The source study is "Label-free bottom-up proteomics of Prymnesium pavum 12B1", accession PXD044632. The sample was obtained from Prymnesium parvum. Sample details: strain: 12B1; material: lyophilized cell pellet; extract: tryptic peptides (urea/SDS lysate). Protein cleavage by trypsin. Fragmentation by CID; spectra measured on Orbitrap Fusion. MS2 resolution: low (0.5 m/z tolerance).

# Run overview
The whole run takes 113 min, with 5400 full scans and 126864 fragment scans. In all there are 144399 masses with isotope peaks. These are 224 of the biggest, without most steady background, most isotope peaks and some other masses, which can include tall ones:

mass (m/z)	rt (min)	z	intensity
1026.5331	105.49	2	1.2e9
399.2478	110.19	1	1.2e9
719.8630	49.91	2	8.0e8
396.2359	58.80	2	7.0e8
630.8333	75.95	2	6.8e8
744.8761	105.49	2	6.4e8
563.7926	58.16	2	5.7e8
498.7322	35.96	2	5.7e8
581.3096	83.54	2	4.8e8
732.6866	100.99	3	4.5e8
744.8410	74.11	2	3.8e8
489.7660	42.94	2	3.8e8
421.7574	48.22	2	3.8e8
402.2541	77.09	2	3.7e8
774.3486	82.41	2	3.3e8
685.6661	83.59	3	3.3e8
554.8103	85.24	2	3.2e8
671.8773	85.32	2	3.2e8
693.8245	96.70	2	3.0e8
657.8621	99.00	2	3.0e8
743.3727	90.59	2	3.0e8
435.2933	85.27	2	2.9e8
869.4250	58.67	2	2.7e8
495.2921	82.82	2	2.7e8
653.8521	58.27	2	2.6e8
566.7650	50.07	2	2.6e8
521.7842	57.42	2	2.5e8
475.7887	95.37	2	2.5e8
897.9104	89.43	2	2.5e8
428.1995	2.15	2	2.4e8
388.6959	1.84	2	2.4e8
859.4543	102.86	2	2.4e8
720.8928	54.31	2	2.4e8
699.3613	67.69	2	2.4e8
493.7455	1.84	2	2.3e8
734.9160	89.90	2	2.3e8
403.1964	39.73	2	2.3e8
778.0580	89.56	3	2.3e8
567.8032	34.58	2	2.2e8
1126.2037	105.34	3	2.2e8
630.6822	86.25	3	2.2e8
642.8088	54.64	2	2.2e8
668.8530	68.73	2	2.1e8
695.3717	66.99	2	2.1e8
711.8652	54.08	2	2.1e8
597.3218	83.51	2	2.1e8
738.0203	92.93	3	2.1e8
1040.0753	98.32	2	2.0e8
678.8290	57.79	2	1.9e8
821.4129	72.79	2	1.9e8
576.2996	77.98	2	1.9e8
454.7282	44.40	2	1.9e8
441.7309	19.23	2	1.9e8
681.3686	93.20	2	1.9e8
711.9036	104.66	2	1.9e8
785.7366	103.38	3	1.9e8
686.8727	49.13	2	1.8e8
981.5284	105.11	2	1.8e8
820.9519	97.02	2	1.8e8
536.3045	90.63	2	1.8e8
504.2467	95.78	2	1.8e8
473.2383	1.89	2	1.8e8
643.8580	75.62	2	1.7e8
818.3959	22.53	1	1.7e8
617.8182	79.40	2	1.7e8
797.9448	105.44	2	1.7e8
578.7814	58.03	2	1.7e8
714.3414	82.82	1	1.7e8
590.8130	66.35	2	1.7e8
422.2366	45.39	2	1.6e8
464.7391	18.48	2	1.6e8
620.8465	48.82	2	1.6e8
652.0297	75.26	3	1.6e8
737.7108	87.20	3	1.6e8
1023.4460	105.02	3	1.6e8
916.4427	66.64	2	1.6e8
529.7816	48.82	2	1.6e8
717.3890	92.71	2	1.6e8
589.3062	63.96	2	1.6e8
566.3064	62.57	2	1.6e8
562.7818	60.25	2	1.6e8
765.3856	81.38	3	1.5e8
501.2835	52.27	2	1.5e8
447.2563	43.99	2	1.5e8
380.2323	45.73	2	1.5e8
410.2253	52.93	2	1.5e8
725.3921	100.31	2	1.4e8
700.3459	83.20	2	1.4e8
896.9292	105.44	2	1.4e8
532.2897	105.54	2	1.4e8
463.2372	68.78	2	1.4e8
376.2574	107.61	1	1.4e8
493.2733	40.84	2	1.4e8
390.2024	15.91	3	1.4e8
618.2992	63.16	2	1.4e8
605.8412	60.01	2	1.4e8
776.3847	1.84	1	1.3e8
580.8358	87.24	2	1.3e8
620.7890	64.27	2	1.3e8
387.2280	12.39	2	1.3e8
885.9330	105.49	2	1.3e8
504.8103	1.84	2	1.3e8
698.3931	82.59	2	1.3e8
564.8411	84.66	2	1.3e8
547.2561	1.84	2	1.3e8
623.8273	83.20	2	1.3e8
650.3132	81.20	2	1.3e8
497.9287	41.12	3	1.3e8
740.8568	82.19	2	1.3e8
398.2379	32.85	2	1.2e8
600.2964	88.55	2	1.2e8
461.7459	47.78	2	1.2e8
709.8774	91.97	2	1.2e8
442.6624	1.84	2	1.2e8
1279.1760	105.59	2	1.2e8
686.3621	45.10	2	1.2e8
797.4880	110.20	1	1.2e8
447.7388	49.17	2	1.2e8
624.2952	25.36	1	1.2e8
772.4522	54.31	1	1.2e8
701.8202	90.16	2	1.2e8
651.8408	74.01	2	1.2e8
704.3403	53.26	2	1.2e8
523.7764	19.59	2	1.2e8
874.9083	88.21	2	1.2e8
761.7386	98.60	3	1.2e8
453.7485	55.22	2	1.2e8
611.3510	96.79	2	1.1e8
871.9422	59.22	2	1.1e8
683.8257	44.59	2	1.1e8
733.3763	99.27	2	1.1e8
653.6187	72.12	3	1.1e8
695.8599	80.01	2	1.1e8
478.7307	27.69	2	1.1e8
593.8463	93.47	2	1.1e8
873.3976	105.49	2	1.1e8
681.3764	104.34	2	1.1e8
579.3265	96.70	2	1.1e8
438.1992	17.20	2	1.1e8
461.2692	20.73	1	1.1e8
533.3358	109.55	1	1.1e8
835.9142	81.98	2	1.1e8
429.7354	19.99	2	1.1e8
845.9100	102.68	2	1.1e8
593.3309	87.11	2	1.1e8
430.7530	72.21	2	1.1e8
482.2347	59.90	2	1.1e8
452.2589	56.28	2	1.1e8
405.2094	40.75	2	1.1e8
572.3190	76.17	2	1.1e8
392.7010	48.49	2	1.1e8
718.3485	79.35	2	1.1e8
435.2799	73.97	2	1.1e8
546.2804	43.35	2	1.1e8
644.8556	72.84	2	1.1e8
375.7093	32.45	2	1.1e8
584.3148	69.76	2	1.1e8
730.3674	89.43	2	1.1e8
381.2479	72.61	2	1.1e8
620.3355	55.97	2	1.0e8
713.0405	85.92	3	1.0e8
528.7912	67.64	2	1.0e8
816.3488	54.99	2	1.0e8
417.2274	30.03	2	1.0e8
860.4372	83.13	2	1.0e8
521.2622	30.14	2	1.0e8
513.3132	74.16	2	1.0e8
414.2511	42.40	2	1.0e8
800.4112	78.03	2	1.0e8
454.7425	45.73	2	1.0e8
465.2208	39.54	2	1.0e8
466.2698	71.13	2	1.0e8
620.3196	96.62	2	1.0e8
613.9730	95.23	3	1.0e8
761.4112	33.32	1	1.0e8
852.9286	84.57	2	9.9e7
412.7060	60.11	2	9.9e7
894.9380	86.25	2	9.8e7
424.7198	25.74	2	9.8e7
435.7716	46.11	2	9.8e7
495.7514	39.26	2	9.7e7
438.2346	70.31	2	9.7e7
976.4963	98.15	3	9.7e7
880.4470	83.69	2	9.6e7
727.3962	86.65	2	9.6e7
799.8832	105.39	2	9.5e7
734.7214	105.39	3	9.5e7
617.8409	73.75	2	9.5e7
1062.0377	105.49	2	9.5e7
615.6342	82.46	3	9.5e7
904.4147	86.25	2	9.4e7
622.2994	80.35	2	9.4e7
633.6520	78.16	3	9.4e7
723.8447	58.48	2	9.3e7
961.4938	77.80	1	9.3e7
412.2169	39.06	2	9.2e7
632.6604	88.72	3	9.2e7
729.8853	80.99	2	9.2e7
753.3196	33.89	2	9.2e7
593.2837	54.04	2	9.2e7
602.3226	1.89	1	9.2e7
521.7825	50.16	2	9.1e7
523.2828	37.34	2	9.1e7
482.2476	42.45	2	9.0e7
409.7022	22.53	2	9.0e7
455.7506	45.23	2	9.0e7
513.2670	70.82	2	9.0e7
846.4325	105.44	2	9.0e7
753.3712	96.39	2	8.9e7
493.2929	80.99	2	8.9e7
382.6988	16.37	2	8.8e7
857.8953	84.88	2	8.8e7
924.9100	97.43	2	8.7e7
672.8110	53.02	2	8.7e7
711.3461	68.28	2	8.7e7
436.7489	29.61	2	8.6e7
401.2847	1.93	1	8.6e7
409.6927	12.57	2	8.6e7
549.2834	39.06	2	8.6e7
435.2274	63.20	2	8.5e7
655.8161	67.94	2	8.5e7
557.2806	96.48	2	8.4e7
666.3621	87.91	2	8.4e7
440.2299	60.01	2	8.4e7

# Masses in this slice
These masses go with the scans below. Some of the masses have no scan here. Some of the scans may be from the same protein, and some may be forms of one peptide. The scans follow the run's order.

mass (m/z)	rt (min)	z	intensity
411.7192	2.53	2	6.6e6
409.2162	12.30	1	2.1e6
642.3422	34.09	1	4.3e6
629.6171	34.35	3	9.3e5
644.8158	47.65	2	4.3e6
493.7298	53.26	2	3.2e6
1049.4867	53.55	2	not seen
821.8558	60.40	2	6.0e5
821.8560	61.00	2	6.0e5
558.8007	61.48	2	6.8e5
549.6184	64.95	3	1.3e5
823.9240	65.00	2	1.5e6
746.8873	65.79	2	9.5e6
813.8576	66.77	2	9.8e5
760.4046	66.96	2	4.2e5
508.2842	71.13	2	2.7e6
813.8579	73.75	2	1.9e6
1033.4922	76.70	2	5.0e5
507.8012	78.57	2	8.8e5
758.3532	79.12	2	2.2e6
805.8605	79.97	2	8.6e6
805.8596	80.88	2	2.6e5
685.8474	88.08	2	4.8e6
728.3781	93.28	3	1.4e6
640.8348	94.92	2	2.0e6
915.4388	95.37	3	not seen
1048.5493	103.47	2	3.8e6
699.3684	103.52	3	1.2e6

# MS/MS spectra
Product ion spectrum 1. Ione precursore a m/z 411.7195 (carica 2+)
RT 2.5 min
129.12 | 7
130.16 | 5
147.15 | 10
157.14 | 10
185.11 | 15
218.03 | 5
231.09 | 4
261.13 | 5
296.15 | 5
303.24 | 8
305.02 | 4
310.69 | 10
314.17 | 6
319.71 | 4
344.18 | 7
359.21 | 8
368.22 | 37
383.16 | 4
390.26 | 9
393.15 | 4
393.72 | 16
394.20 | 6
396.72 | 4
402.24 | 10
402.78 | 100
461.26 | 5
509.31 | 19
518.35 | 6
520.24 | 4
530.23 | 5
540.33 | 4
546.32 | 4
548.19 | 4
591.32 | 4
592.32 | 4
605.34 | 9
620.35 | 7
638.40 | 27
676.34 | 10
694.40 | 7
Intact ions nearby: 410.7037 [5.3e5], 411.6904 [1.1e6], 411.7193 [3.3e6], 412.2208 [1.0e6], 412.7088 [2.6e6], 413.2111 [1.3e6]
Best candidate: SPESFKK (0.90)
From: 2-dehydro-3-deoxy-phosphogluconate aldolase (AB1Y20_006715, A0AB34IZ31)
Peak assignments:
ion	m/z
precursor-H2O++	402.78
y6++	368.22
y5+	638.40
y4+	509.31
b2+	185.11
y1+	147.15
a2+	157.14
b6+	676.34
y5-H2O++	310.69
y1-H2O+	129.12
y5-H2O+	620.35
b3+	314.17
b5-H2O+	530.23
b3-H2O+	296.15
b4-H2O+	383.16
y5++	319.71
b5+	548.19
a5+	520.24

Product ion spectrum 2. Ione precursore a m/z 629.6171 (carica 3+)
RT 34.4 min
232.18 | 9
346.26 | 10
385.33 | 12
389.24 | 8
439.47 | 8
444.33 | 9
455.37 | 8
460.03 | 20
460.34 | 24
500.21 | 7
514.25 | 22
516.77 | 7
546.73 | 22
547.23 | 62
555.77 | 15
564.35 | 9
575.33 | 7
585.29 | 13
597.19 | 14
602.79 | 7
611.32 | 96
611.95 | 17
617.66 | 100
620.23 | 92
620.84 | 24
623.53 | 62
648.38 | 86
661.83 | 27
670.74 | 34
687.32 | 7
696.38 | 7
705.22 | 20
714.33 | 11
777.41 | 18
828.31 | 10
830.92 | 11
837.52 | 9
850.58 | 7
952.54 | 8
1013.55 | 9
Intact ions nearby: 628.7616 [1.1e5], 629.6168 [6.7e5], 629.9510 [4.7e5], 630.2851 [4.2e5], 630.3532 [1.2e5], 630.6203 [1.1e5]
Best candidate: AHLLEDGTDGTETSNNGR (0.99)
From: UDP-galactose transporter (AB1Y20_014910, A0AB34JZ10)
Peak assignments:
ion	m/z
b12-H2O++	611.32
b12++	620.23
y6+	648.38
y5+	547.23
precursor-H2O+++	623.53
b13++	670.74
y4+	460.34
y7+	777.41
b11++	555.77
b14++	714.33
y16-H2O++	830.92
y3+	346.26
b16++	828.31
y2+	232.18
b5+	564.35
b8+	837.52
b9+	952.54
y7++	389.24
y10-H2O++	516.77

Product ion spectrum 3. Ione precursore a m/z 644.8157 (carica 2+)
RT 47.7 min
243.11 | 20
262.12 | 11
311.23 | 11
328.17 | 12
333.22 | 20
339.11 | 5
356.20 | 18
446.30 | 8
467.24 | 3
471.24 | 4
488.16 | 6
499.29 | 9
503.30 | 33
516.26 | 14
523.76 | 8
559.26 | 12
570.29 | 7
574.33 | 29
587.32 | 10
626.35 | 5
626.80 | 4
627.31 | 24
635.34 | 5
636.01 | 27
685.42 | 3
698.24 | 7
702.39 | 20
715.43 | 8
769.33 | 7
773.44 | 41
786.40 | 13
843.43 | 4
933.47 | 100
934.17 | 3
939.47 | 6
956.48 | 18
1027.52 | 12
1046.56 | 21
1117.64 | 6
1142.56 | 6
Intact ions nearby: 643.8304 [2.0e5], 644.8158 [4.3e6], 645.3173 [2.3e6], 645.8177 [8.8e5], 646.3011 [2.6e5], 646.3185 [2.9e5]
Best candidate: GNALC(cam)AQAGLADK (0.99)
From: Methyltransferase (AB1Y20_017901, A0AB34JLY3)
Peak assignments:
ion	m/z
y9+	933.47
y8+	773.44
y5+	503.30
y6+	574.33
precursor-H2O++	636.01
y10+	1046.56
y3+	333.22
b3+	243.11
y7+	702.39
b4+	356.20
b10+	956.48
b5+	516.26
b8+	786.40
y11++ or a6+	559.26
b11+	1027.52
a4+	328.17
y2+	262.12
b6+	587.32
b5-NH3+	499.29
b7+	715.43
y10++	523.76
y4+	446.30
b7-NH3+	698.24
b6-NH3+	570.29
b8-NH3+	769.33
b12+	1142.56
b10-NH3+	939.47
a5+	488.16
y11+	1117.64
b4-NH3+	339.11
b9+	843.43
y7-NH3+	685.42
y9++	467.24

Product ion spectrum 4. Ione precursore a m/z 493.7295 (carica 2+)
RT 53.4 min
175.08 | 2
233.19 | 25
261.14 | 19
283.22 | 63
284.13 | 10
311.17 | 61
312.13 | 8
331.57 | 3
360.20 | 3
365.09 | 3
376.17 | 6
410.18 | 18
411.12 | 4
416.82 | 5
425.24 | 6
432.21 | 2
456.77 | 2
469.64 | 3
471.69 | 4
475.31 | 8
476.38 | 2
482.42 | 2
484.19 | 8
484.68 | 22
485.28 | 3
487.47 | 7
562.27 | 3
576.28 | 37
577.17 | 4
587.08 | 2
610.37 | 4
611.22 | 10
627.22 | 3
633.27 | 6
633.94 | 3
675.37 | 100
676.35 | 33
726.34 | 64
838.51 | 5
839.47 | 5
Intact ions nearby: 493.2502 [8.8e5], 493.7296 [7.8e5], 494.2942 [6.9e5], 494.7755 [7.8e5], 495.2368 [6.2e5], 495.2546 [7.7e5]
Best candidate: FLDGESYR (0.98)
From: thermospermine synthase (AB1Y20_002426, A0AB34JAM2)
Peak assignments:
ion	m/z
y6+	726.34
a2+	233.19
precursor-H2O++	484.68
b2+	261.14
y5+	611.22
b3+	376.17
y3+	425.24
y7+	839.47
b5+	562.27
y1+	175.08

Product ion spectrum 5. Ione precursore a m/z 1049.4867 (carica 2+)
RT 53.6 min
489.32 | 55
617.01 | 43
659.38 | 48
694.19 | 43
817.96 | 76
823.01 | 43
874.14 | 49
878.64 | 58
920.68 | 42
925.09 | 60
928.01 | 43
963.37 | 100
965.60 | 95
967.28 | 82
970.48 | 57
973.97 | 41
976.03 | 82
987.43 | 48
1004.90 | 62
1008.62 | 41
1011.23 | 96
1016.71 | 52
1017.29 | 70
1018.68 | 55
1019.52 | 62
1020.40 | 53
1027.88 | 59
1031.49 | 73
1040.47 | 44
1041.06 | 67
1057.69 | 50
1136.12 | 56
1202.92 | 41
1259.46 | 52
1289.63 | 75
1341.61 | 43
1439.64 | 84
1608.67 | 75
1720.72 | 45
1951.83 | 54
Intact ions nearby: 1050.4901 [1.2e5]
Best candidate: QM(ox)LTAM(ox)TSQEGTQGIEVNK (0.90)
From: Methyltransferase (AB1Y20_017901, A0AB34JLY3)
Peak assignments:
ion	m/z
b13+	1439.64
y15+	1608.67
y12+	1289.63
y4+	489.32
b18+	1951.83
y6+	659.38
b16-H2O+	1720.72
precursor-H2O++	1040.47

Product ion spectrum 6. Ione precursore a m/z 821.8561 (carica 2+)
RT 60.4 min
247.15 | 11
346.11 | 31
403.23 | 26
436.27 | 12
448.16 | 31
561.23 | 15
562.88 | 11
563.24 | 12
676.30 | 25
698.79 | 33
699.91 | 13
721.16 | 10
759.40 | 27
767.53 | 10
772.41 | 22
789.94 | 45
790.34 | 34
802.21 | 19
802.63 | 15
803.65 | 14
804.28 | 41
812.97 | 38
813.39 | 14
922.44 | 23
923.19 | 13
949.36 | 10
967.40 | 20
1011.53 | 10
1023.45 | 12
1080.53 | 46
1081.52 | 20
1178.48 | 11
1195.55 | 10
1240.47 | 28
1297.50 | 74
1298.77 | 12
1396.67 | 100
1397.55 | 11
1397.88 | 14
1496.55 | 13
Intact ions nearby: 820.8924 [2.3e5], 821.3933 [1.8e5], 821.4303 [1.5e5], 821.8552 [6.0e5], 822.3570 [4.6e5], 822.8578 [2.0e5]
Best candidate: VM(ox)VGC(cam)GTVM(ox)DIDDAK (0.99)
From: 2-dehydro-3-deoxy-phosphogluconate aldolase (AB1Y20_006715, A0AB34IZ31)
Peak assignments:
ion	m/z
y13+	1396.67
y12+	1297.50
y10+	1080.53
precursor-H2O++	812.97
y13++	698.79
b3+	346.11
y4+	448.16
y11+	1240.47
b4+	403.23
y6+	676.30
y8+	922.44
y14++	772.41
y10+ isotope	1081.52
b9+	967.40
y5+	561.23
b14+	1496.55
y9+	1023.45
b5+	563.24
y13+ isotope	1397.55
b2+	247.15
b11+	1195.55
b7+	721.16
b9-H2O+	949.36

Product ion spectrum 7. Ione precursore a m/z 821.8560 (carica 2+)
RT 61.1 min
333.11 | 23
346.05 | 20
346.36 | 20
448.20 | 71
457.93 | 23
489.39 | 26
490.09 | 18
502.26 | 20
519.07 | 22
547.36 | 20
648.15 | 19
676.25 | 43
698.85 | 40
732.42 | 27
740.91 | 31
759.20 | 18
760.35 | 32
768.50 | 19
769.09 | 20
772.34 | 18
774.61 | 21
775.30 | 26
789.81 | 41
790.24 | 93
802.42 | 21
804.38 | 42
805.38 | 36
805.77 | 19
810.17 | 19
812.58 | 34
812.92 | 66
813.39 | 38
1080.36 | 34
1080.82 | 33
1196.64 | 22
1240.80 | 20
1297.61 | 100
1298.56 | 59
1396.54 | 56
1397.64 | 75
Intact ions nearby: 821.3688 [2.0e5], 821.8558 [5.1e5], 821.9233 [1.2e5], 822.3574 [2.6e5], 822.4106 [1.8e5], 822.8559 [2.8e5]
Same precursor as scan 6. The peaks in common include that scan's b3+, y4+, y6+, y10+, y12+, y13+, y13++ and y14++.
Best candidate: VM(ox)VGC(cam)GTVM(ox)DIDDAK (0.99)
From: 2-dehydro-3-deoxy-phosphogluconate aldolase (AB1Y20_006715, A0AB34IZ31)
Peak assignments:
ion	m/z
y12+	1297.61
y4+	448.20
precursor-H2O++	812.92
y12+ isotope	1298.56
y13+	1396.54
y6+	676.25
y13++	698.85
y10+	1080.36
y3+	333.11
b8-H2O+	802.42
b3+	346.05
y14++	772.34

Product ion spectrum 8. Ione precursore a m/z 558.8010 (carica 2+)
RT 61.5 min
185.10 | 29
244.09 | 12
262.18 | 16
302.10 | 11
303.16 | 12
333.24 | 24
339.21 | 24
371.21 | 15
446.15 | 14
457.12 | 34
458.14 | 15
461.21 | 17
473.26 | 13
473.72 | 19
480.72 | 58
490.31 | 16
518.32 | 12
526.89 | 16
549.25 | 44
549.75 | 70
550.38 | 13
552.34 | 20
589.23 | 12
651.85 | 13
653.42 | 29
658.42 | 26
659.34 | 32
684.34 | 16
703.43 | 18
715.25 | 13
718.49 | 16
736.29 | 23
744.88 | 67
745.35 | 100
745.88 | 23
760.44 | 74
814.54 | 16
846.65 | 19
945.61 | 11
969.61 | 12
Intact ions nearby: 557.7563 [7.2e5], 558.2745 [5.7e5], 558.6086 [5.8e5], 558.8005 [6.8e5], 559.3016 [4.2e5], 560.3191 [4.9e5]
Best candidate: GVSIGQELASR (0.99)
From: Plastid lipid-associated protein/fibrillin conserved domain-containing protein (AB1Y20_011957, A0AB34IQE1)
Peak assignments:
ion	m/z
y7+	760.44
precursor-H2O++	549.75
y9++	480.72
b7-H2O+	653.42
b4-H2O+	339.21
y3+	333.24
y6+	703.43
y2+	262.18
y4+	446.15
b3+	244.09

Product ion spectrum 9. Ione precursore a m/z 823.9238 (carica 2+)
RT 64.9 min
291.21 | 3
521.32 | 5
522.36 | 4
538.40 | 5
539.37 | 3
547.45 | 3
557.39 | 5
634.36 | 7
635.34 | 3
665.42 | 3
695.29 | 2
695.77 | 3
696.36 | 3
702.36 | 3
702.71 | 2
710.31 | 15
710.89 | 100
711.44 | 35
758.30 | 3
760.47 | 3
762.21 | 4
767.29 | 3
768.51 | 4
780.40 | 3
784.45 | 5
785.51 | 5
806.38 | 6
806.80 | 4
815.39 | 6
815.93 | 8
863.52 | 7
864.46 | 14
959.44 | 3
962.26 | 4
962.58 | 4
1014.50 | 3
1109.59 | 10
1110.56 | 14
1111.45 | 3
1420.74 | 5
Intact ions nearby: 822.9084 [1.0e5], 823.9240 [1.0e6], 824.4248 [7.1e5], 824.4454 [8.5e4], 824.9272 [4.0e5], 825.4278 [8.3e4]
Best candidate: LNPGGVFVTQSGQAGSK (0.99)
From: thermospermine synthase (AB1Y20_002426, A0AB34JAM2)
Peak assignments:
ion	m/z
y15++	710.31
y11+	1109.59
y7+	634.36
y9+	863.52
b8+	784.45
b6+	538.40
b6-NH3+	521.32
y10+	962.58
y3+	291.21
y7+ isotope	635.34
y6+	547.45

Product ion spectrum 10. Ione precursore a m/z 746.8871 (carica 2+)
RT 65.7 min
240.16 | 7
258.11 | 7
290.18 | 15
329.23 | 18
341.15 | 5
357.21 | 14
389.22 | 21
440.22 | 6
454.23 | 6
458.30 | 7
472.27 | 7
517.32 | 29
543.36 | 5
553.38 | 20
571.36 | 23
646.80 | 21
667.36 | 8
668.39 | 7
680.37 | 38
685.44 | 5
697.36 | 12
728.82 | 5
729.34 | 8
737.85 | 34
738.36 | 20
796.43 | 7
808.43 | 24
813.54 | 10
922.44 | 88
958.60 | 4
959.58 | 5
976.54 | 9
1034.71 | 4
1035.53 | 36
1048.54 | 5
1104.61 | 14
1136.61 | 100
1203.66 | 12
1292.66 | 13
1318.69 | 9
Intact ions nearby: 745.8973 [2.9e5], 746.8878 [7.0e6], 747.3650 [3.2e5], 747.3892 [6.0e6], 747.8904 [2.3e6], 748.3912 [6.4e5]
Best candidate: VTGVTLNQYQVDR (0.99)
From: Methyltransferase (AB1Y20_017901, A0AB34JLY3)
Peak assignments:
ion	m/z
y9+	1136.61
y7+	922.44
y5+	680.37
y8+	1035.53
precursor-H2O++	737.85
y4+	517.32
y6+	808.43
b6+	571.36
y11++	646.80
y3+	389.22
b6-H2O+	553.38
a4+	329.23
y2+	290.18
b10+	1104.61
b4+	357.21
y11+	1292.66
y12++	697.36
b11+	1203.66
b8+	813.54
b9+	976.54
b12+	1318.69
b7-H2O+	667.36
b3-H2O+	240.16
b8-NH3+	796.43
b5+	458.30
b3+	258.11
b5-H2O+	440.22
b9-NH3+	959.58
b7+	685.44
a6+	543.36
b9-H2O+	958.60

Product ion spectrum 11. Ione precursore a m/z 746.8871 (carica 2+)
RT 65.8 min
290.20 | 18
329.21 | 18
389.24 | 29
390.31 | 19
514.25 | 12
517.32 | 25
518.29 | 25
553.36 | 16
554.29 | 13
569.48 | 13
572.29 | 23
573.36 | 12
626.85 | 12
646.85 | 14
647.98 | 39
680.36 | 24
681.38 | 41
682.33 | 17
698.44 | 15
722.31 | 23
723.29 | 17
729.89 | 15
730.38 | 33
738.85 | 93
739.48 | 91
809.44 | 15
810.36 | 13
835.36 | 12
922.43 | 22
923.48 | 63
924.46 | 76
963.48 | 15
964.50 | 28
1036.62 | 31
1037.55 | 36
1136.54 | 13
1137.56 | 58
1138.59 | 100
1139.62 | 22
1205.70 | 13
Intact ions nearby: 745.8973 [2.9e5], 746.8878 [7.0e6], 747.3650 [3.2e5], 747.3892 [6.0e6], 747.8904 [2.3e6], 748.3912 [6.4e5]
The same precursor as scan 10 and at about the same time. Shared peaks include scan 10's y2+, y3+, y4+, y5+, y7+, y9+ and y11++.
Best candidate: VTGVTLNQYQVDR (0.99)
From: Methyltransferase (AB1Y20_017901, A0AB34JLY3)
Peak assignments:
ion	m/z
precursor-NH3++	738.85
y3+	389.24
y8++	518.29
y4+	517.32
y5+	680.36
y7+	922.43
a4+	329.21
y2+	290.20
b6-H2O+	553.36
y11++	646.85
y9+	1136.54

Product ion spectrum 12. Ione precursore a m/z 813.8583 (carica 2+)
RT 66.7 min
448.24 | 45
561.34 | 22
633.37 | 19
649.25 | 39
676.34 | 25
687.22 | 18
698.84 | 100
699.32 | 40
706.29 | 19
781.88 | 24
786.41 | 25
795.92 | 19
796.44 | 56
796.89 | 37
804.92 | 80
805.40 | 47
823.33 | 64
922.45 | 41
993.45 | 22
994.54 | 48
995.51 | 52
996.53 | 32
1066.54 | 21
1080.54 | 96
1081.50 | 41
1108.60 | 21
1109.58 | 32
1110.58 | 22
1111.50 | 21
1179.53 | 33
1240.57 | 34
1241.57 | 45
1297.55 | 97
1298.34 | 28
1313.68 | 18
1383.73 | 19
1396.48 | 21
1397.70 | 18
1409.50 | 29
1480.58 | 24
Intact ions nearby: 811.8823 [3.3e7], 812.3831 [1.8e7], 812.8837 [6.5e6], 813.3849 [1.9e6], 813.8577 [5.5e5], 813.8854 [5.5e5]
Compared with scan 7, this peptide measures about 16.00 Da lighter. Recurring here: that scan's y4+, y6+, y10+, y12+, y13+ and y13++.
Best candidate: VMVGC(cam)GTVM(ox)DIDDAK (0.99)
From: 2-dehydro-3-deoxy-phosphogluconate aldolase (AB1Y20_006715, A0AB34IZ31)
Peak assignments:
ion	m/z
y13++	698.84
y12+	1297.55
y10+	1080.54
precursor-H2O++	804.92
y7+	823.33
y4+	448.24
y8+	922.45
y10+ isotope	1081.50
y12++	649.25
y11+	1240.57
b11+	1179.53
b13+	1409.50
y6+	676.34
b8-H2O+	786.41
b14+	1480.58
y5+	561.34
b10+	1066.54
y13+	1396.48
b7-H2O+	687.22

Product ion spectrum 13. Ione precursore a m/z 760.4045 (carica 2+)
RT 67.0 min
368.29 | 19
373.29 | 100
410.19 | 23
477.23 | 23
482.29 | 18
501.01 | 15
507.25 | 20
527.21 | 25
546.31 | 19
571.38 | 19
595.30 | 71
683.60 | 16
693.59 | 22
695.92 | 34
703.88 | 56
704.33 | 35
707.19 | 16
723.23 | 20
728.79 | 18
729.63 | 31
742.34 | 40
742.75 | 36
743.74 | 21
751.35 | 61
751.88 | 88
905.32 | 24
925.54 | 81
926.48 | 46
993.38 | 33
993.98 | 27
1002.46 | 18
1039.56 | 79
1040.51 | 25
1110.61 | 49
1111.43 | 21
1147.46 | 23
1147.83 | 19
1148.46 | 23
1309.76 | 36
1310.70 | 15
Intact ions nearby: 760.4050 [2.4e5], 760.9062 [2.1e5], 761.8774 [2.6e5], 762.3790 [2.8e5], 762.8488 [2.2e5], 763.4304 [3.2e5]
Best candidate: LPAGAANPVNLEPEK (0.99)
From: Nudix hydrolase domain-containing protein (AB1Y20_011248, A0AB34IMN4)
Peak assignments:
ion	m/z
y3+	373.29
y8+	925.54
y9+	1039.56
b7+	595.30
precursor-H2O++	751.35
y14++	703.88
y10+	1110.61
y8+ isotope	926.48
y13+	1309.76
y6+	729.63
y9+ isotope	1040.51
b10+	905.32
b12+	1147.46
b5+	410.19
y10+ isotope	1111.43
y13+ isotope	1310.70

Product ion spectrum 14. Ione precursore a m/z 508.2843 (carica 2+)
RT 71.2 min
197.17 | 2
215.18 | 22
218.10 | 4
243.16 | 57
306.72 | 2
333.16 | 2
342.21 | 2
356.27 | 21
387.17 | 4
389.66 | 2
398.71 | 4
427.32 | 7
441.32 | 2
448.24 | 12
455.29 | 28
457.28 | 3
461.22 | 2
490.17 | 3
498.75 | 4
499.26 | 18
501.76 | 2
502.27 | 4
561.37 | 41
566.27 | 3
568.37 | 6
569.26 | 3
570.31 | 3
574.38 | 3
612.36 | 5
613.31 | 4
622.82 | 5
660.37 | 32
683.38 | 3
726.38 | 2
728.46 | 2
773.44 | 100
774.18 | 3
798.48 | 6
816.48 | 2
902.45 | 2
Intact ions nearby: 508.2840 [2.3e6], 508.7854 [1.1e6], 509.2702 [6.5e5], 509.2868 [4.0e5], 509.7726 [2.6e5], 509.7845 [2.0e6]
Best candidate: LELVIDDAK (0.99)
From: thermospermine synthase (AB1Y20_002426, A0AB34JAM2)
Peak assignments:
ion	m/z
y7+	773.44
b2+	243.16
y5+	561.37
y6+	660.37
b4+	455.29
a2+	215.18
b3+	356.27
precursor-H2O++	499.26
y4+	448.24
a4+	427.32
b7+	798.48
b5+	568.37
y2+	218.10
y7++	387.17
b6+	683.38
b5+ isotope	569.26
y8+	902.45
y3+	333.16

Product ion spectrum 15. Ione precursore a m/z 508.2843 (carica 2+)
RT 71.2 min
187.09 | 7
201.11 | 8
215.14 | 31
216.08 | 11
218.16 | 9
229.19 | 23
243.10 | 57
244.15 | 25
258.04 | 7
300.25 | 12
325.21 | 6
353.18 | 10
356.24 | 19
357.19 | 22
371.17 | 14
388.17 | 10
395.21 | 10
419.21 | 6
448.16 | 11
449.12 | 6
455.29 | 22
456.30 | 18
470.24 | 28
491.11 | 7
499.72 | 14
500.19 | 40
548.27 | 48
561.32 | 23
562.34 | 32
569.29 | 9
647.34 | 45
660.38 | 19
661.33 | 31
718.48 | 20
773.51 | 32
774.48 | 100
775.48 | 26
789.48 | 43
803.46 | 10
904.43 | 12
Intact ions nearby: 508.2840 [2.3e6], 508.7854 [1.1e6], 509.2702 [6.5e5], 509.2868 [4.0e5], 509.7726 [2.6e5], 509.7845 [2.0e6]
Same precursor as scan 14 and at about the same time. Recurring here: scan 14's b2+, b3+, b4+, y2+, y4+, y5+, y6+ and y7+.
Best candidate: LELVIDDAK (0.99)
From: thermospermine synthase (AB1Y20_002426, A0AB34JAM2)
Peak assignments:
ion	m/z
b2+	243.10
precursor-NH3++	500.19
y7+	773.51
a2+	215.14
y5+	561.32
b4+	455.29
y6+	660.38
b3+	356.24
y4+	448.16
y2+	218.16
y2-NH3+	201.11

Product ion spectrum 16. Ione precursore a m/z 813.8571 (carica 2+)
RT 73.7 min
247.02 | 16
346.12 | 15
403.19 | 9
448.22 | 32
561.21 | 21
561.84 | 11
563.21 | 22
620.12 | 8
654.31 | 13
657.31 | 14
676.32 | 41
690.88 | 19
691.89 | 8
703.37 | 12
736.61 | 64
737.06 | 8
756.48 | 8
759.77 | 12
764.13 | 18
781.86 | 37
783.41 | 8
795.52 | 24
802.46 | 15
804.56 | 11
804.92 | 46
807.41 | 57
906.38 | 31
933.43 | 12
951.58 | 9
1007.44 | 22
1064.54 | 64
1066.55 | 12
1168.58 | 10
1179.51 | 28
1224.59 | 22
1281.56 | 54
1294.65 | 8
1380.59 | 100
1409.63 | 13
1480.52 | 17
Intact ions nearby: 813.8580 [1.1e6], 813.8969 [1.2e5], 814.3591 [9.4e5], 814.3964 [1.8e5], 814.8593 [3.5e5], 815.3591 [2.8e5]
Same precursor as scan 12, but 7 min later. A modification may sit on another residue here, which would move the fragments between the two sites. Shared peaks include that scan's b10+, b11+, b13+, b14+, y4+, y5+ and y6+.
Best candidate: VM(ox)VGC(cam)GTVMDIDDAK (0.99)
From: 2-dehydro-3-deoxy-phosphogluconate aldolase (AB1Y20_006715, A0AB34IZ31)
Peak assignments:
ion	m/z
y13+	1380.59
y10+	1064.54
y7+	807.41
y12+	1281.56
precursor-H2O++	804.92
y6+	676.32
y4+	448.22
y8+	906.38
b11+	1179.51
y11+	1224.59
b5+	563.21
y9+	1007.44
y5+	561.21
y13++	690.88
b14+	1480.52
b2+	247.02
b8-H2O+	802.46
b3+	346.12
b13+	1409.63
b10+	1066.55
b7-H2O+	703.37
b9-H2O+	933.43
b4+	403.19
b12+	1294.65
b6+	620.12

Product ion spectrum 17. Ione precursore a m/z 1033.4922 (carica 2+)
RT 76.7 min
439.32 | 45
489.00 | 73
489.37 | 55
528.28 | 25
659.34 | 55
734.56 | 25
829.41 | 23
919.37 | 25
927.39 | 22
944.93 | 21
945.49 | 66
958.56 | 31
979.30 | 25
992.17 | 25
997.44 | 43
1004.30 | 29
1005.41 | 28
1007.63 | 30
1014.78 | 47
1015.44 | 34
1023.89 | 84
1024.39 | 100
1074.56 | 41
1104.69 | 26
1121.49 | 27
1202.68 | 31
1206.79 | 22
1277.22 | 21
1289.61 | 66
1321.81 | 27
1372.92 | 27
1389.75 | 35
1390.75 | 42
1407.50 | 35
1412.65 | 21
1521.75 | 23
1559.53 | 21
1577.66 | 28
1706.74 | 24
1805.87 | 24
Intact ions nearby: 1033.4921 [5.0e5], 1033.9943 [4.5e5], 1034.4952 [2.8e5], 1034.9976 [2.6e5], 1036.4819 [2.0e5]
Against scan 5, the neutral mass is about 31.99 Da lighter. The peaks in common include that scan's y4+, y6+ and y12+. Moved by the same mass: that scan's b13+ to 1407.50.
Best candidate: QMLTAMTSQEGTQGIEVNK (0.99)
From: Methyltransferase (AB1Y20_017901, A0AB34JLY3)
Peak assignments:
ion	m/z
precursor-H2O++	1024.39
y4+	489.00
y9+	945.49
y12+	1289.61
y6+	659.34
y13+	1390.75
y10+	1074.56
b13+	1407.50
y11+	1202.68
b15+	1577.66
b10+	1121.49
b5-NH3+	528.28
b16+	1706.74
b17+	1805.87
y14+	1521.75
y9-H2O+	927.39
b15-H2O+	1559.53

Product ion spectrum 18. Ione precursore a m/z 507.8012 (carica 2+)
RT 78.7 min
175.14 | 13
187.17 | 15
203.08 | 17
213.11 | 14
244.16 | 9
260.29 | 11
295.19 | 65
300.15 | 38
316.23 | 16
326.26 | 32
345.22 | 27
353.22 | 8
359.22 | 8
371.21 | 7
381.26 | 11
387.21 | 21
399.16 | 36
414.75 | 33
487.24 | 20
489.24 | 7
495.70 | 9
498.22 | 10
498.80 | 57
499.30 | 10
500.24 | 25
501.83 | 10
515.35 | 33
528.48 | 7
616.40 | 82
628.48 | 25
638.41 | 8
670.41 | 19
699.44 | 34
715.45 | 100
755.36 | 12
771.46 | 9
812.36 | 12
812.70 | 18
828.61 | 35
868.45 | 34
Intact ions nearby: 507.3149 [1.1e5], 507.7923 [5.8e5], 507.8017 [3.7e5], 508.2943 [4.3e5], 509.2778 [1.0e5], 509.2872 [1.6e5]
Best candidate: MAIAIGLTPK (0.99)
From: Uncharacterized protein (AB1Y20_008448, A0AB34ITW6)
Peak assignments:
ion	m/z
precursor-H2O++	498.80
y7+	699.44
b9+	868.45
y5+	515.35
y3+	345.22
b5+	500.24
y6+	628.48
b4+	387.21
b7+	670.41
b2+	203.08
b3+	316.23
a2+	175.14
y2+	244.16
b8+	771.46
a4+	359.22

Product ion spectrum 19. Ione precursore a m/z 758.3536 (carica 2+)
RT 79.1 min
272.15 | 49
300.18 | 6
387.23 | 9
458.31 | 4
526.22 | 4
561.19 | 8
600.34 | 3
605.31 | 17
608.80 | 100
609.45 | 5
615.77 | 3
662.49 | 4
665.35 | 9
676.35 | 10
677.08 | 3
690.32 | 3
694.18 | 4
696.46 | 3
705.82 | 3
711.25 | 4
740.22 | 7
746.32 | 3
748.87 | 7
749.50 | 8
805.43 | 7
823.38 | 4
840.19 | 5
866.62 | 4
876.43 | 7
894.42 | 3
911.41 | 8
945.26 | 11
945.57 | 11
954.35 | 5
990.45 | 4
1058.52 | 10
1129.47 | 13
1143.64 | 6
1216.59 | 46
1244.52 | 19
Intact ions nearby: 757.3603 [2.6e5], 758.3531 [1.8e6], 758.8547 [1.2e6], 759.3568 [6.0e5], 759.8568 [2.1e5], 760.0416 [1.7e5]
Best candidate: DALPENAEAFADPR (0.99)
From: thermospermine synthase (AB1Y20_002426, A0AB34JAM2)
Peak assignments:
ion	m/z
y11++	608.80
y2+ or a3+	272.15
y11+	1216.59
b12+	1244.52
y5+	605.31
b11+	1129.47
y6+	676.35
b10+	1058.52
y12++	665.35
y3+	387.23
b9+	911.41
precursor-H2O++	749.50
y7+	805.43
y8+	876.43
b3+	300.18
y9+	990.45
b5+	526.22
y4+	458.31
b8-NH3+	823.38
b7+	711.25
b9-NH3+	894.42

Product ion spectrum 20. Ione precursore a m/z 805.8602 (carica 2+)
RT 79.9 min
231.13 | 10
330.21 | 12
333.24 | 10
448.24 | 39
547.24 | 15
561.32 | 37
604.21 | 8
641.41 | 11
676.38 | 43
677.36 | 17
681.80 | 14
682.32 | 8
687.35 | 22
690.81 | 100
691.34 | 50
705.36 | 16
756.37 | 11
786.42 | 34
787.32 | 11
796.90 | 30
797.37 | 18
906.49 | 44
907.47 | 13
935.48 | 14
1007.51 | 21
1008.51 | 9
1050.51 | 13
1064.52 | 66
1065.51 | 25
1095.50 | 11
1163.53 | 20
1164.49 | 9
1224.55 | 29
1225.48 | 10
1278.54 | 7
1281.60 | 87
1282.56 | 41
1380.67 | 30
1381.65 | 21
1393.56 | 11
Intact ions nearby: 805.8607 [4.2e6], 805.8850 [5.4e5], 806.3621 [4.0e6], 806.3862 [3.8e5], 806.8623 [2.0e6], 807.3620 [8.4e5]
Compared with scan 16, the neutral mass is about 15.99 Da lighter. The peaks in common include scan 16's y6+, y8+, y9+, y10+, y11+, y12+, y13+ and y13++. Shifted by that mass: scan 16's b2+ to 231.13, b3+ to 330.21, b5+ to 547.24, b6+ to 604.21, b10+ to 1050.51.
Best candidate: VMVGC(cam)GTVMDIDDAK (0.99)
From: 2-dehydro-3-deoxy-phosphogluconate aldolase (AB1Y20_006715, A0AB34IZ31)
Peak assignments:
ion	m/z
y13++	690.81
y12+	1281.60
y10+	1064.52
y8+	906.49
y6+	676.38
y12+ isotope	1282.56
y4+	448.24
y5+	561.32
b8-H2O+	786.42
y13+	1380.67
precursor-H2O++	796.90
y11+	1224.55
y10+ isotope	1065.51
b7-H2O+	687.35
y13+ isotope	1381.65
y9+	1007.51
b11+	1163.53
y6+ isotope	677.36
b7+	705.36
b5+	547.24
b9+	935.48
y13-H2O++	681.80
y8+ isotope	907.47
b10+	1050.51
b3+	330.21
b13+	1393.56
y14++	756.37
y12++	641.41
b8-H2O+ isotope	787.32
y3+	333.24
b2+	231.13
y11+ isotope	1225.48
b11+ isotope	1164.49
y9+ isotope	1008.51
b6+	604.21
b12+	1278.54

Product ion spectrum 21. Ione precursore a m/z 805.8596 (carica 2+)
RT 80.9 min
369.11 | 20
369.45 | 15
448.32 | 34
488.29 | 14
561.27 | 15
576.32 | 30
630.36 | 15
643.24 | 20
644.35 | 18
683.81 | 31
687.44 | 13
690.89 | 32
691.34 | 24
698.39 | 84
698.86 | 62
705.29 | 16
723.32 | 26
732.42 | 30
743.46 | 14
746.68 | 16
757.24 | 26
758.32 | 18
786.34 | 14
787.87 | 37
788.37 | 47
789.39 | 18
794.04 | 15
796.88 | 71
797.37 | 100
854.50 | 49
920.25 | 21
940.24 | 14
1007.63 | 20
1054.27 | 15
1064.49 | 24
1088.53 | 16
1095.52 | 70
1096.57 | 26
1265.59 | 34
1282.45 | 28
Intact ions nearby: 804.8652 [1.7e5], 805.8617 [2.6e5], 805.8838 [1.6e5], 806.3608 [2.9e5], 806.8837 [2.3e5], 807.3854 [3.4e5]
Same precursor as scan 20. Recurring here: that scan's b7+, y4+, y5+, y9+, y10+ and y13++.
Best candidate: VMVGC(cam)GTVMDIDDAK (0.90)
From: 2-dehydro-3-deoxy-phosphogluconate aldolase (AB1Y20_006715, A0AB34IZ31)
Peak assignments:
ion	m/z
precursor-H2O++	796.88
y4+	448.32
y13++	690.89
a6+	576.32
y10+	1064.49
y9+	1007.63
b4-H2O+	369.11
b7+	705.29
y5+	561.27
b8-H2O+	786.34
b7-H2O+	687.44

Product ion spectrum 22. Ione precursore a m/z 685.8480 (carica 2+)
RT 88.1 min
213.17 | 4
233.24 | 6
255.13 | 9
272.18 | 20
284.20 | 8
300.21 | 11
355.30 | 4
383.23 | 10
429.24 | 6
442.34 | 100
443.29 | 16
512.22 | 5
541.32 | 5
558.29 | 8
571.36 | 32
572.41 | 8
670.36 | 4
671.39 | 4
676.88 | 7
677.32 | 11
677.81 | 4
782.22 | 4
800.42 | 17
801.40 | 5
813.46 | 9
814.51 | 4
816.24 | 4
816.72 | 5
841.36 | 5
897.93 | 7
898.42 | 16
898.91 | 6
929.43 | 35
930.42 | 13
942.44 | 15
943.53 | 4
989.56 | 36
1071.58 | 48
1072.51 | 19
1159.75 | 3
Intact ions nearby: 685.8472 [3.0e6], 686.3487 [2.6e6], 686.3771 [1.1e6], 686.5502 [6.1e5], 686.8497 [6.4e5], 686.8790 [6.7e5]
Best candidate: WIEEELEPGLR (0.99)
From: thermospermine synthase (AB1Y20_002426, A0AB34JAM2)
Peak assignments:
ion	m/z
y4+	442.34
y9+	1071.58
b7+	929.43
y5+	571.36
a2+	272.18
y9+ isotope	1072.51
b6+	800.42
y4+ isotope	443.29
y8+	942.44
b7+ isotope	930.42
b2+	300.21
y7+	813.46
y5+ isotope	572.41
b4+	558.29
precursor-H2O++	676.88
b3+	429.24
b6+ isotope	801.40
y8+ isotope	943.53
y7+ isotope	814.51

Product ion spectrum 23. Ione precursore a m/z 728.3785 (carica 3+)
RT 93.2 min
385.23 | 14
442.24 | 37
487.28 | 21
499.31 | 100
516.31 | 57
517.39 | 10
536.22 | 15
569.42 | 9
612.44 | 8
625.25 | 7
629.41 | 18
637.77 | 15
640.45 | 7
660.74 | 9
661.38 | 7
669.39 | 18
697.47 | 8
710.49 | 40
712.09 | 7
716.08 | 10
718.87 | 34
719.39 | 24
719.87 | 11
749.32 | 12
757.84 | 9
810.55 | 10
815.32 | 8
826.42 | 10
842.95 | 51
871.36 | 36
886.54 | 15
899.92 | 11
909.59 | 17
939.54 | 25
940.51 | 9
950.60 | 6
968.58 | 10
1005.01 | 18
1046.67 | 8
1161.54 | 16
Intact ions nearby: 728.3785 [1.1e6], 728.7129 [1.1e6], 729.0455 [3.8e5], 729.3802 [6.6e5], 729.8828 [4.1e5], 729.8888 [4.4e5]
Best candidate: LGVKPSDLVLDC(cam)GC(cam)GIGGPLR (0.99)
From: Methyltransferase (AB1Y20_017901, A0AB34JLY3)
Peak assignments:
ion	m/z
y5+	499.31
b16++	842.95
y4+	442.24
b17++	871.36
b19-H2O++	939.54
b20++	1005.01
y7+	669.39
b9+	909.59
y11+	1161.54
y12++	637.77
y9+	886.54
y3+	385.23
b18++	899.92
b8+	810.55
b11++	569.42
b14++	757.84
b7+	697.47
y6+	612.44
b12-H2O++	640.45

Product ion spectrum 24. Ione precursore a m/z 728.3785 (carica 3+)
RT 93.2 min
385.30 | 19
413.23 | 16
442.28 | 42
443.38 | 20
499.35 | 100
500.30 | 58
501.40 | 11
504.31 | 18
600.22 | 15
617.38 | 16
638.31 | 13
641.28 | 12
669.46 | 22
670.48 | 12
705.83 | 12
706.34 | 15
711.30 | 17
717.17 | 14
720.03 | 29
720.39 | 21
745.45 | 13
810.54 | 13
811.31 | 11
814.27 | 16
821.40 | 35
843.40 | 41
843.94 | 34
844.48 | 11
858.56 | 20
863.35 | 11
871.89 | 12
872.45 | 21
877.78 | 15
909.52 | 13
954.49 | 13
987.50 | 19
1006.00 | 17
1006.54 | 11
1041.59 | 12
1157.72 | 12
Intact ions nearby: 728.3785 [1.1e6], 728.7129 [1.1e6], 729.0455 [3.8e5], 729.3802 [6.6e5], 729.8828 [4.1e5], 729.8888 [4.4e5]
Same precursor as scan 23 and at about the same time. The peaks in common include that scan's b8+, b9+, b16++, y3+, y4+, y5+ and y7+.
Best candidate: LGVKPSDLVLDC(cam)GC(cam)GIGGPLR (0.90)
From: Methyltransferase (AB1Y20_017901, A0AB34JLY3)
Peak assignments:
ion	m/z
y5+	499.35
y4+	442.28
b16++	843.40
y7+	669.46
y3+	385.30
b9+	909.52
b8+	810.54
y7+ isotope	670.48

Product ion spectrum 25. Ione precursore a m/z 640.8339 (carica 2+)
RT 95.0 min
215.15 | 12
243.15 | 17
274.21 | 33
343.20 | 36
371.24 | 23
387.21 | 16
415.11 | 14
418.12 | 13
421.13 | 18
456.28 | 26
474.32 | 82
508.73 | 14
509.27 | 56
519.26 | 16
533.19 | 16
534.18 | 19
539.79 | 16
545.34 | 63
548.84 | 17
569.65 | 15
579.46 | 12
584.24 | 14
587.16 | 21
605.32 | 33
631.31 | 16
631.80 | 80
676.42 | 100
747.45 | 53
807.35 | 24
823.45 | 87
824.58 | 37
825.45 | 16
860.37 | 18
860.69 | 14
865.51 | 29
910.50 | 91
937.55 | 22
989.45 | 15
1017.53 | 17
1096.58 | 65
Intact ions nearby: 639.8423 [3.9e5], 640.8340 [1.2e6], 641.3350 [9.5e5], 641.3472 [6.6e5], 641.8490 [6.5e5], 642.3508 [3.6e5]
Best candidate: LAGESFMASIVR (0.99)
From: Methyltransferase (AB1Y20_017901, A0AB34JLY3)
Peak assignments:
ion	m/z
y6+	676.42
y8+	910.50
y7+	823.45
y4+	474.32
precursor-H2O++	631.80
y10+	1096.58
y5+	545.34
y7+ isotope	824.58
a4+	343.20
b6+	605.32
y2+	274.21
b8+	807.35
b4+	371.24
y10++	548.84
y3+	387.21
y10-H2O++	539.79
b10-H2O+	989.45
y11++	584.24

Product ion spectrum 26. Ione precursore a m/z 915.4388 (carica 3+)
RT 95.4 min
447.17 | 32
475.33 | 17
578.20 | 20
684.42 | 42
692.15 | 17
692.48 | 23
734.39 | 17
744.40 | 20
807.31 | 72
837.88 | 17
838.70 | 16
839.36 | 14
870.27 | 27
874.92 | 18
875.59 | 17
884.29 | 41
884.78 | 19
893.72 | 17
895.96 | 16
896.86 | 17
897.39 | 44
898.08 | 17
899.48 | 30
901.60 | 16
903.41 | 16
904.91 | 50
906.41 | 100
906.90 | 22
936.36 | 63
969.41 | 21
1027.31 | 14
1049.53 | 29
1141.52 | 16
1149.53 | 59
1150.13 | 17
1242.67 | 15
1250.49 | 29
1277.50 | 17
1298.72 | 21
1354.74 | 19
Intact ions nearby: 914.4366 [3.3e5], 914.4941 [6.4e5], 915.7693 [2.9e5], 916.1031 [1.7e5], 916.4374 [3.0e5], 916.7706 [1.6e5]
Best candidate: VDAELRPPSSSSGAIDLLEDGGMGEGGK (0.90)
From: V-type proton ATPase subunit a (AB1Y20_007577, A0AB34IVV4)
Peak assignments:
ion	m/z
y9+	807.31
y10+	936.36
b23++	1149.53
b18++	904.91
b6+	684.42
y5+	447.17
y11+	1049.53
y8+	692.48
b19++	969.41
y6+	578.20
b14+	1354.74
b15++	734.39
y13+	1277.50
b18-H2O++	895.96
b25++	1242.67
b20++	1027.31

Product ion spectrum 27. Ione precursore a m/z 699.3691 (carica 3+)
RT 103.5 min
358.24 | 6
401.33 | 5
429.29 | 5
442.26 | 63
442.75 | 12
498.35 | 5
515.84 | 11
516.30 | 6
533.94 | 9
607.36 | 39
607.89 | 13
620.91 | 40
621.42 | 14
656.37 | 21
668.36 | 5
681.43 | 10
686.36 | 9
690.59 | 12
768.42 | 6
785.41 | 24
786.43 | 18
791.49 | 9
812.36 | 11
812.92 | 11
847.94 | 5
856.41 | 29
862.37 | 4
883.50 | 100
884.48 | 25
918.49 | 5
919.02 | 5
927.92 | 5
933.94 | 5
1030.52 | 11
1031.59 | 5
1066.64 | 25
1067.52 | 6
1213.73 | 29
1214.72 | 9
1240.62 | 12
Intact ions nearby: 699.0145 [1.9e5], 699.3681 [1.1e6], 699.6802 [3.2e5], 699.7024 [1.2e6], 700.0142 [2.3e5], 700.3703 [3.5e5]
Best candidate: NGASSVGLVAPLFPPDAVAGEK (0.90)
From: 2-dehydro-3-deoxy-phosphogluconate aldolase (AB1Y20_006715, A0AB34IZ31)
Peak assignments:
ion	m/z
y9+	883.50
y9++	442.26
y12++	620.91
b13++	607.36
b10+	856.41
b13+	1213.73
b12+	1066.64
y9+ isotope	884.48
b9+	785.41
y8+	786.43
y12+	1240.62
y10+	1030.52
y10++	515.84
b12++	533.94
b13+ isotope	1214.72
b8+	686.36
b12+ isotope	1067.52
b6+	516.30
y10+ isotope	1031.59
b6-H2O+	498.35
b8-H2O+	668.36
y19-H2O++	918.49

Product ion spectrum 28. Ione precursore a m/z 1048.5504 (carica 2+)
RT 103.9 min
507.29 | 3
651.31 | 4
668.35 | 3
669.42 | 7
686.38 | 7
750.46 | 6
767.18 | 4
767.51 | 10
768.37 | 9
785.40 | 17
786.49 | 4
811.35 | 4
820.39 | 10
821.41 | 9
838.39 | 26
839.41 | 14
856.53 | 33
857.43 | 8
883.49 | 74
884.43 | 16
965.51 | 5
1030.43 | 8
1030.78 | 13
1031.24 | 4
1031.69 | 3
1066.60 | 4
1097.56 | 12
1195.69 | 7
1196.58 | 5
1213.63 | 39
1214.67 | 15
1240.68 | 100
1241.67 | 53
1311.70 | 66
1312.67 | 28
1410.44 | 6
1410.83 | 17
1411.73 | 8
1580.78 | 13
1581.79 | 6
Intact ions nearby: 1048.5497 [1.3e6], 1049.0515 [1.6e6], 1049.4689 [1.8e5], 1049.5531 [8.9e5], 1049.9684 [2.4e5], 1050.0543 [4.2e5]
Same neutral mass as scan 27, at another charge and at about the same time. The peaks in common include scan 27's b8+, b9+, b10+, b12+, b13+, y9+, y10+ and y12+.
Best candidate: NGASSVGLVAPLFPPDAVAGEK (0.90)
From: 2-dehydro-3-deoxy-phosphogluconate aldolase (AB1Y20_006715, A0AB34IZ31)
Peak assignments:
ion	m/z
y12+	1240.68
y9+	883.49
y13+	1311.70
y12+ isotope	1241.67
b13+	1213.63
b10+	856.53
y13+ isotope	1312.67
b10-H2O+	838.39
y14+	1410.83
b9+	785.40
y9+ isotope	884.43
b13+ isotope	1214.67
y16+	1580.78
b9-H2O+	767.51
b10+ isotope	857.43
y10+	1030.43
y14+ isotope	1411.73
b13-H2O+	1195.69
b8-NH3+	669.42
b8+	686.38
y16+ isotope	1581.79
b12+	1066.60
b8-H2O+	668.35

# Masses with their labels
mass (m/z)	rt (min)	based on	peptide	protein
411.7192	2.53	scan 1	SPESFKK	2-dehydro-3-deoxy-phosphogluconate aldolase (A0AB34IZ31)
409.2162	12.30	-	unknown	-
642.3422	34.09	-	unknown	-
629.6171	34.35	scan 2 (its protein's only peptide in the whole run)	AHLLEDGTDGTETSNNGR	UDP-galactose transporter (A0AB34JZ10) (rests on one peptide)
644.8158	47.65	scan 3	GNALC(cam)AQAGLADK	Methyltransferase (A0AB34JLY3)
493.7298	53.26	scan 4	FLDGESYR	thermospermine synthase (A0AB34JAM2)
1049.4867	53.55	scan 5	QM(ox)LTAM(ox)TSQEGTQGIEVNK	Methyltransferase (A0AB34JLY3)
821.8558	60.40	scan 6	VM(ox)VGC(cam)GTVM(ox)DIDDAK	2-dehydro-3-deoxy-phosphogluconate aldolase (A0AB34IZ31)
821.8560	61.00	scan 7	VM(ox)VGC(cam)GTVM(ox)DIDDAK	2-dehydro-3-deoxy-phosphogluconate aldolase (A0AB34IZ31)
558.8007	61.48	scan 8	GVSIGQELASR	Plastid lipid-associated protein/fibrillin conserved domain-containing protein (A0AB34IQE1)
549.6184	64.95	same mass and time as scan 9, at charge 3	LNPGGVFVTQSGQAGSK	thermospermine synthase (A0AB34JAM2)
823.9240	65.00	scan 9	LNPGGVFVTQSGQAGSK	thermospermine synthase (A0AB34JAM2)
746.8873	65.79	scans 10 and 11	VTGVTLNQYQVDR	Methyltransferase (A0AB34JLY3)
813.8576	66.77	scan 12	VMVGC(cam)GTVM(ox)DIDDAK	2-dehydro-3-deoxy-phosphogluconate aldolase (A0AB34IZ31)
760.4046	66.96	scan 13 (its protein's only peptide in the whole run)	LPAGAANPVNLEPEK	Nudix hydrolase domain-containing protein (A0AB34IMN4) (rests on one peptide)
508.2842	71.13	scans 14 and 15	LELVIDDAK	thermospermine synthase (A0AB34JAM2)
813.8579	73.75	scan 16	VM(ox)VGC(cam)GTVMDIDDAK	2-dehydro-3-deoxy-phosphogluconate aldolase (A0AB34IZ31)
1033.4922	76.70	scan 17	QMLTAMTSQEGTQGIEVNK	Methyltransferase (A0AB34JLY3)
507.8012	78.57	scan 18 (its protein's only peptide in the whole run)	MAIAIGLTPK	Uncharacterized protein (A0AB34ITW6) (rests on one peptide)
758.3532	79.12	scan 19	DALPENAEAFADPR	thermospermine synthase (A0AB34JAM2)
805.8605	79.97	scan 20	VMVGC(cam)GTVMDIDDAK	2-dehydro-3-deoxy-phosphogluconate aldolase (A0AB34IZ31)
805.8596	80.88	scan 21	VMVGC(cam)GTVMDIDDAK	2-dehydro-3-deoxy-phosphogluconate aldolase (A0AB34IZ31)
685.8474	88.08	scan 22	WIEEELEPGLR	thermospermine synthase (A0AB34JAM2)
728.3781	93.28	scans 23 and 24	LGVKPSDLVLDC(cam)GC(cam)GIGGPLR	Methyltransferase (A0AB34JLY3)
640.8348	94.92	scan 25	LAGESFMASIVR	Methyltransferase (A0AB34JLY3)
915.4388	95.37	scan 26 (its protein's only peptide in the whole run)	VDAELRPPSSSSGAIDLLEDGGMGEGGK	V-type proton ATPase subunit a (A0AB34IVV4) (rests on one peptide)
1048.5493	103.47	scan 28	NGASSVGLVAPLFPPDAVAGEK	2-dehydro-3-deoxy-phosphogluconate aldolase (A0AB34IZ31)
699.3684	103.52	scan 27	NGASSVGLVAPLFPPDAVAGEK	2-dehydro-3-deoxy-phosphogluconate aldolase (A0AB34IZ31)

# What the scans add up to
- Scans 1, 6, 7, 12, 16, 20, 21, 27 and 28: 3 peptides of 2-dehydro-3-deoxy-phosphogluconate aldolase (AB1Y20_006715, A0AB34IZ31). These scans cover residues 28-34, 95-109 and 202-223 of its 243 residues.
- Scans 3, 5, 10, 11, 17, 23, 24 and 25: 5 peptides of Methyltransferase (AB1Y20_017901, A0AB34JLY3). These scans cover residues 14-32, 84-95, 104-124 and 134-159 of its 356 residues.
- Scans 4, 9, 14, 15, 19 and 22: 5 peptides of thermospermine synthase (AB1Y20_002426, A0AB34JAM2). These scans cover residues 4-14, 117-139, 180-196 and 264-271 of its 311 residues.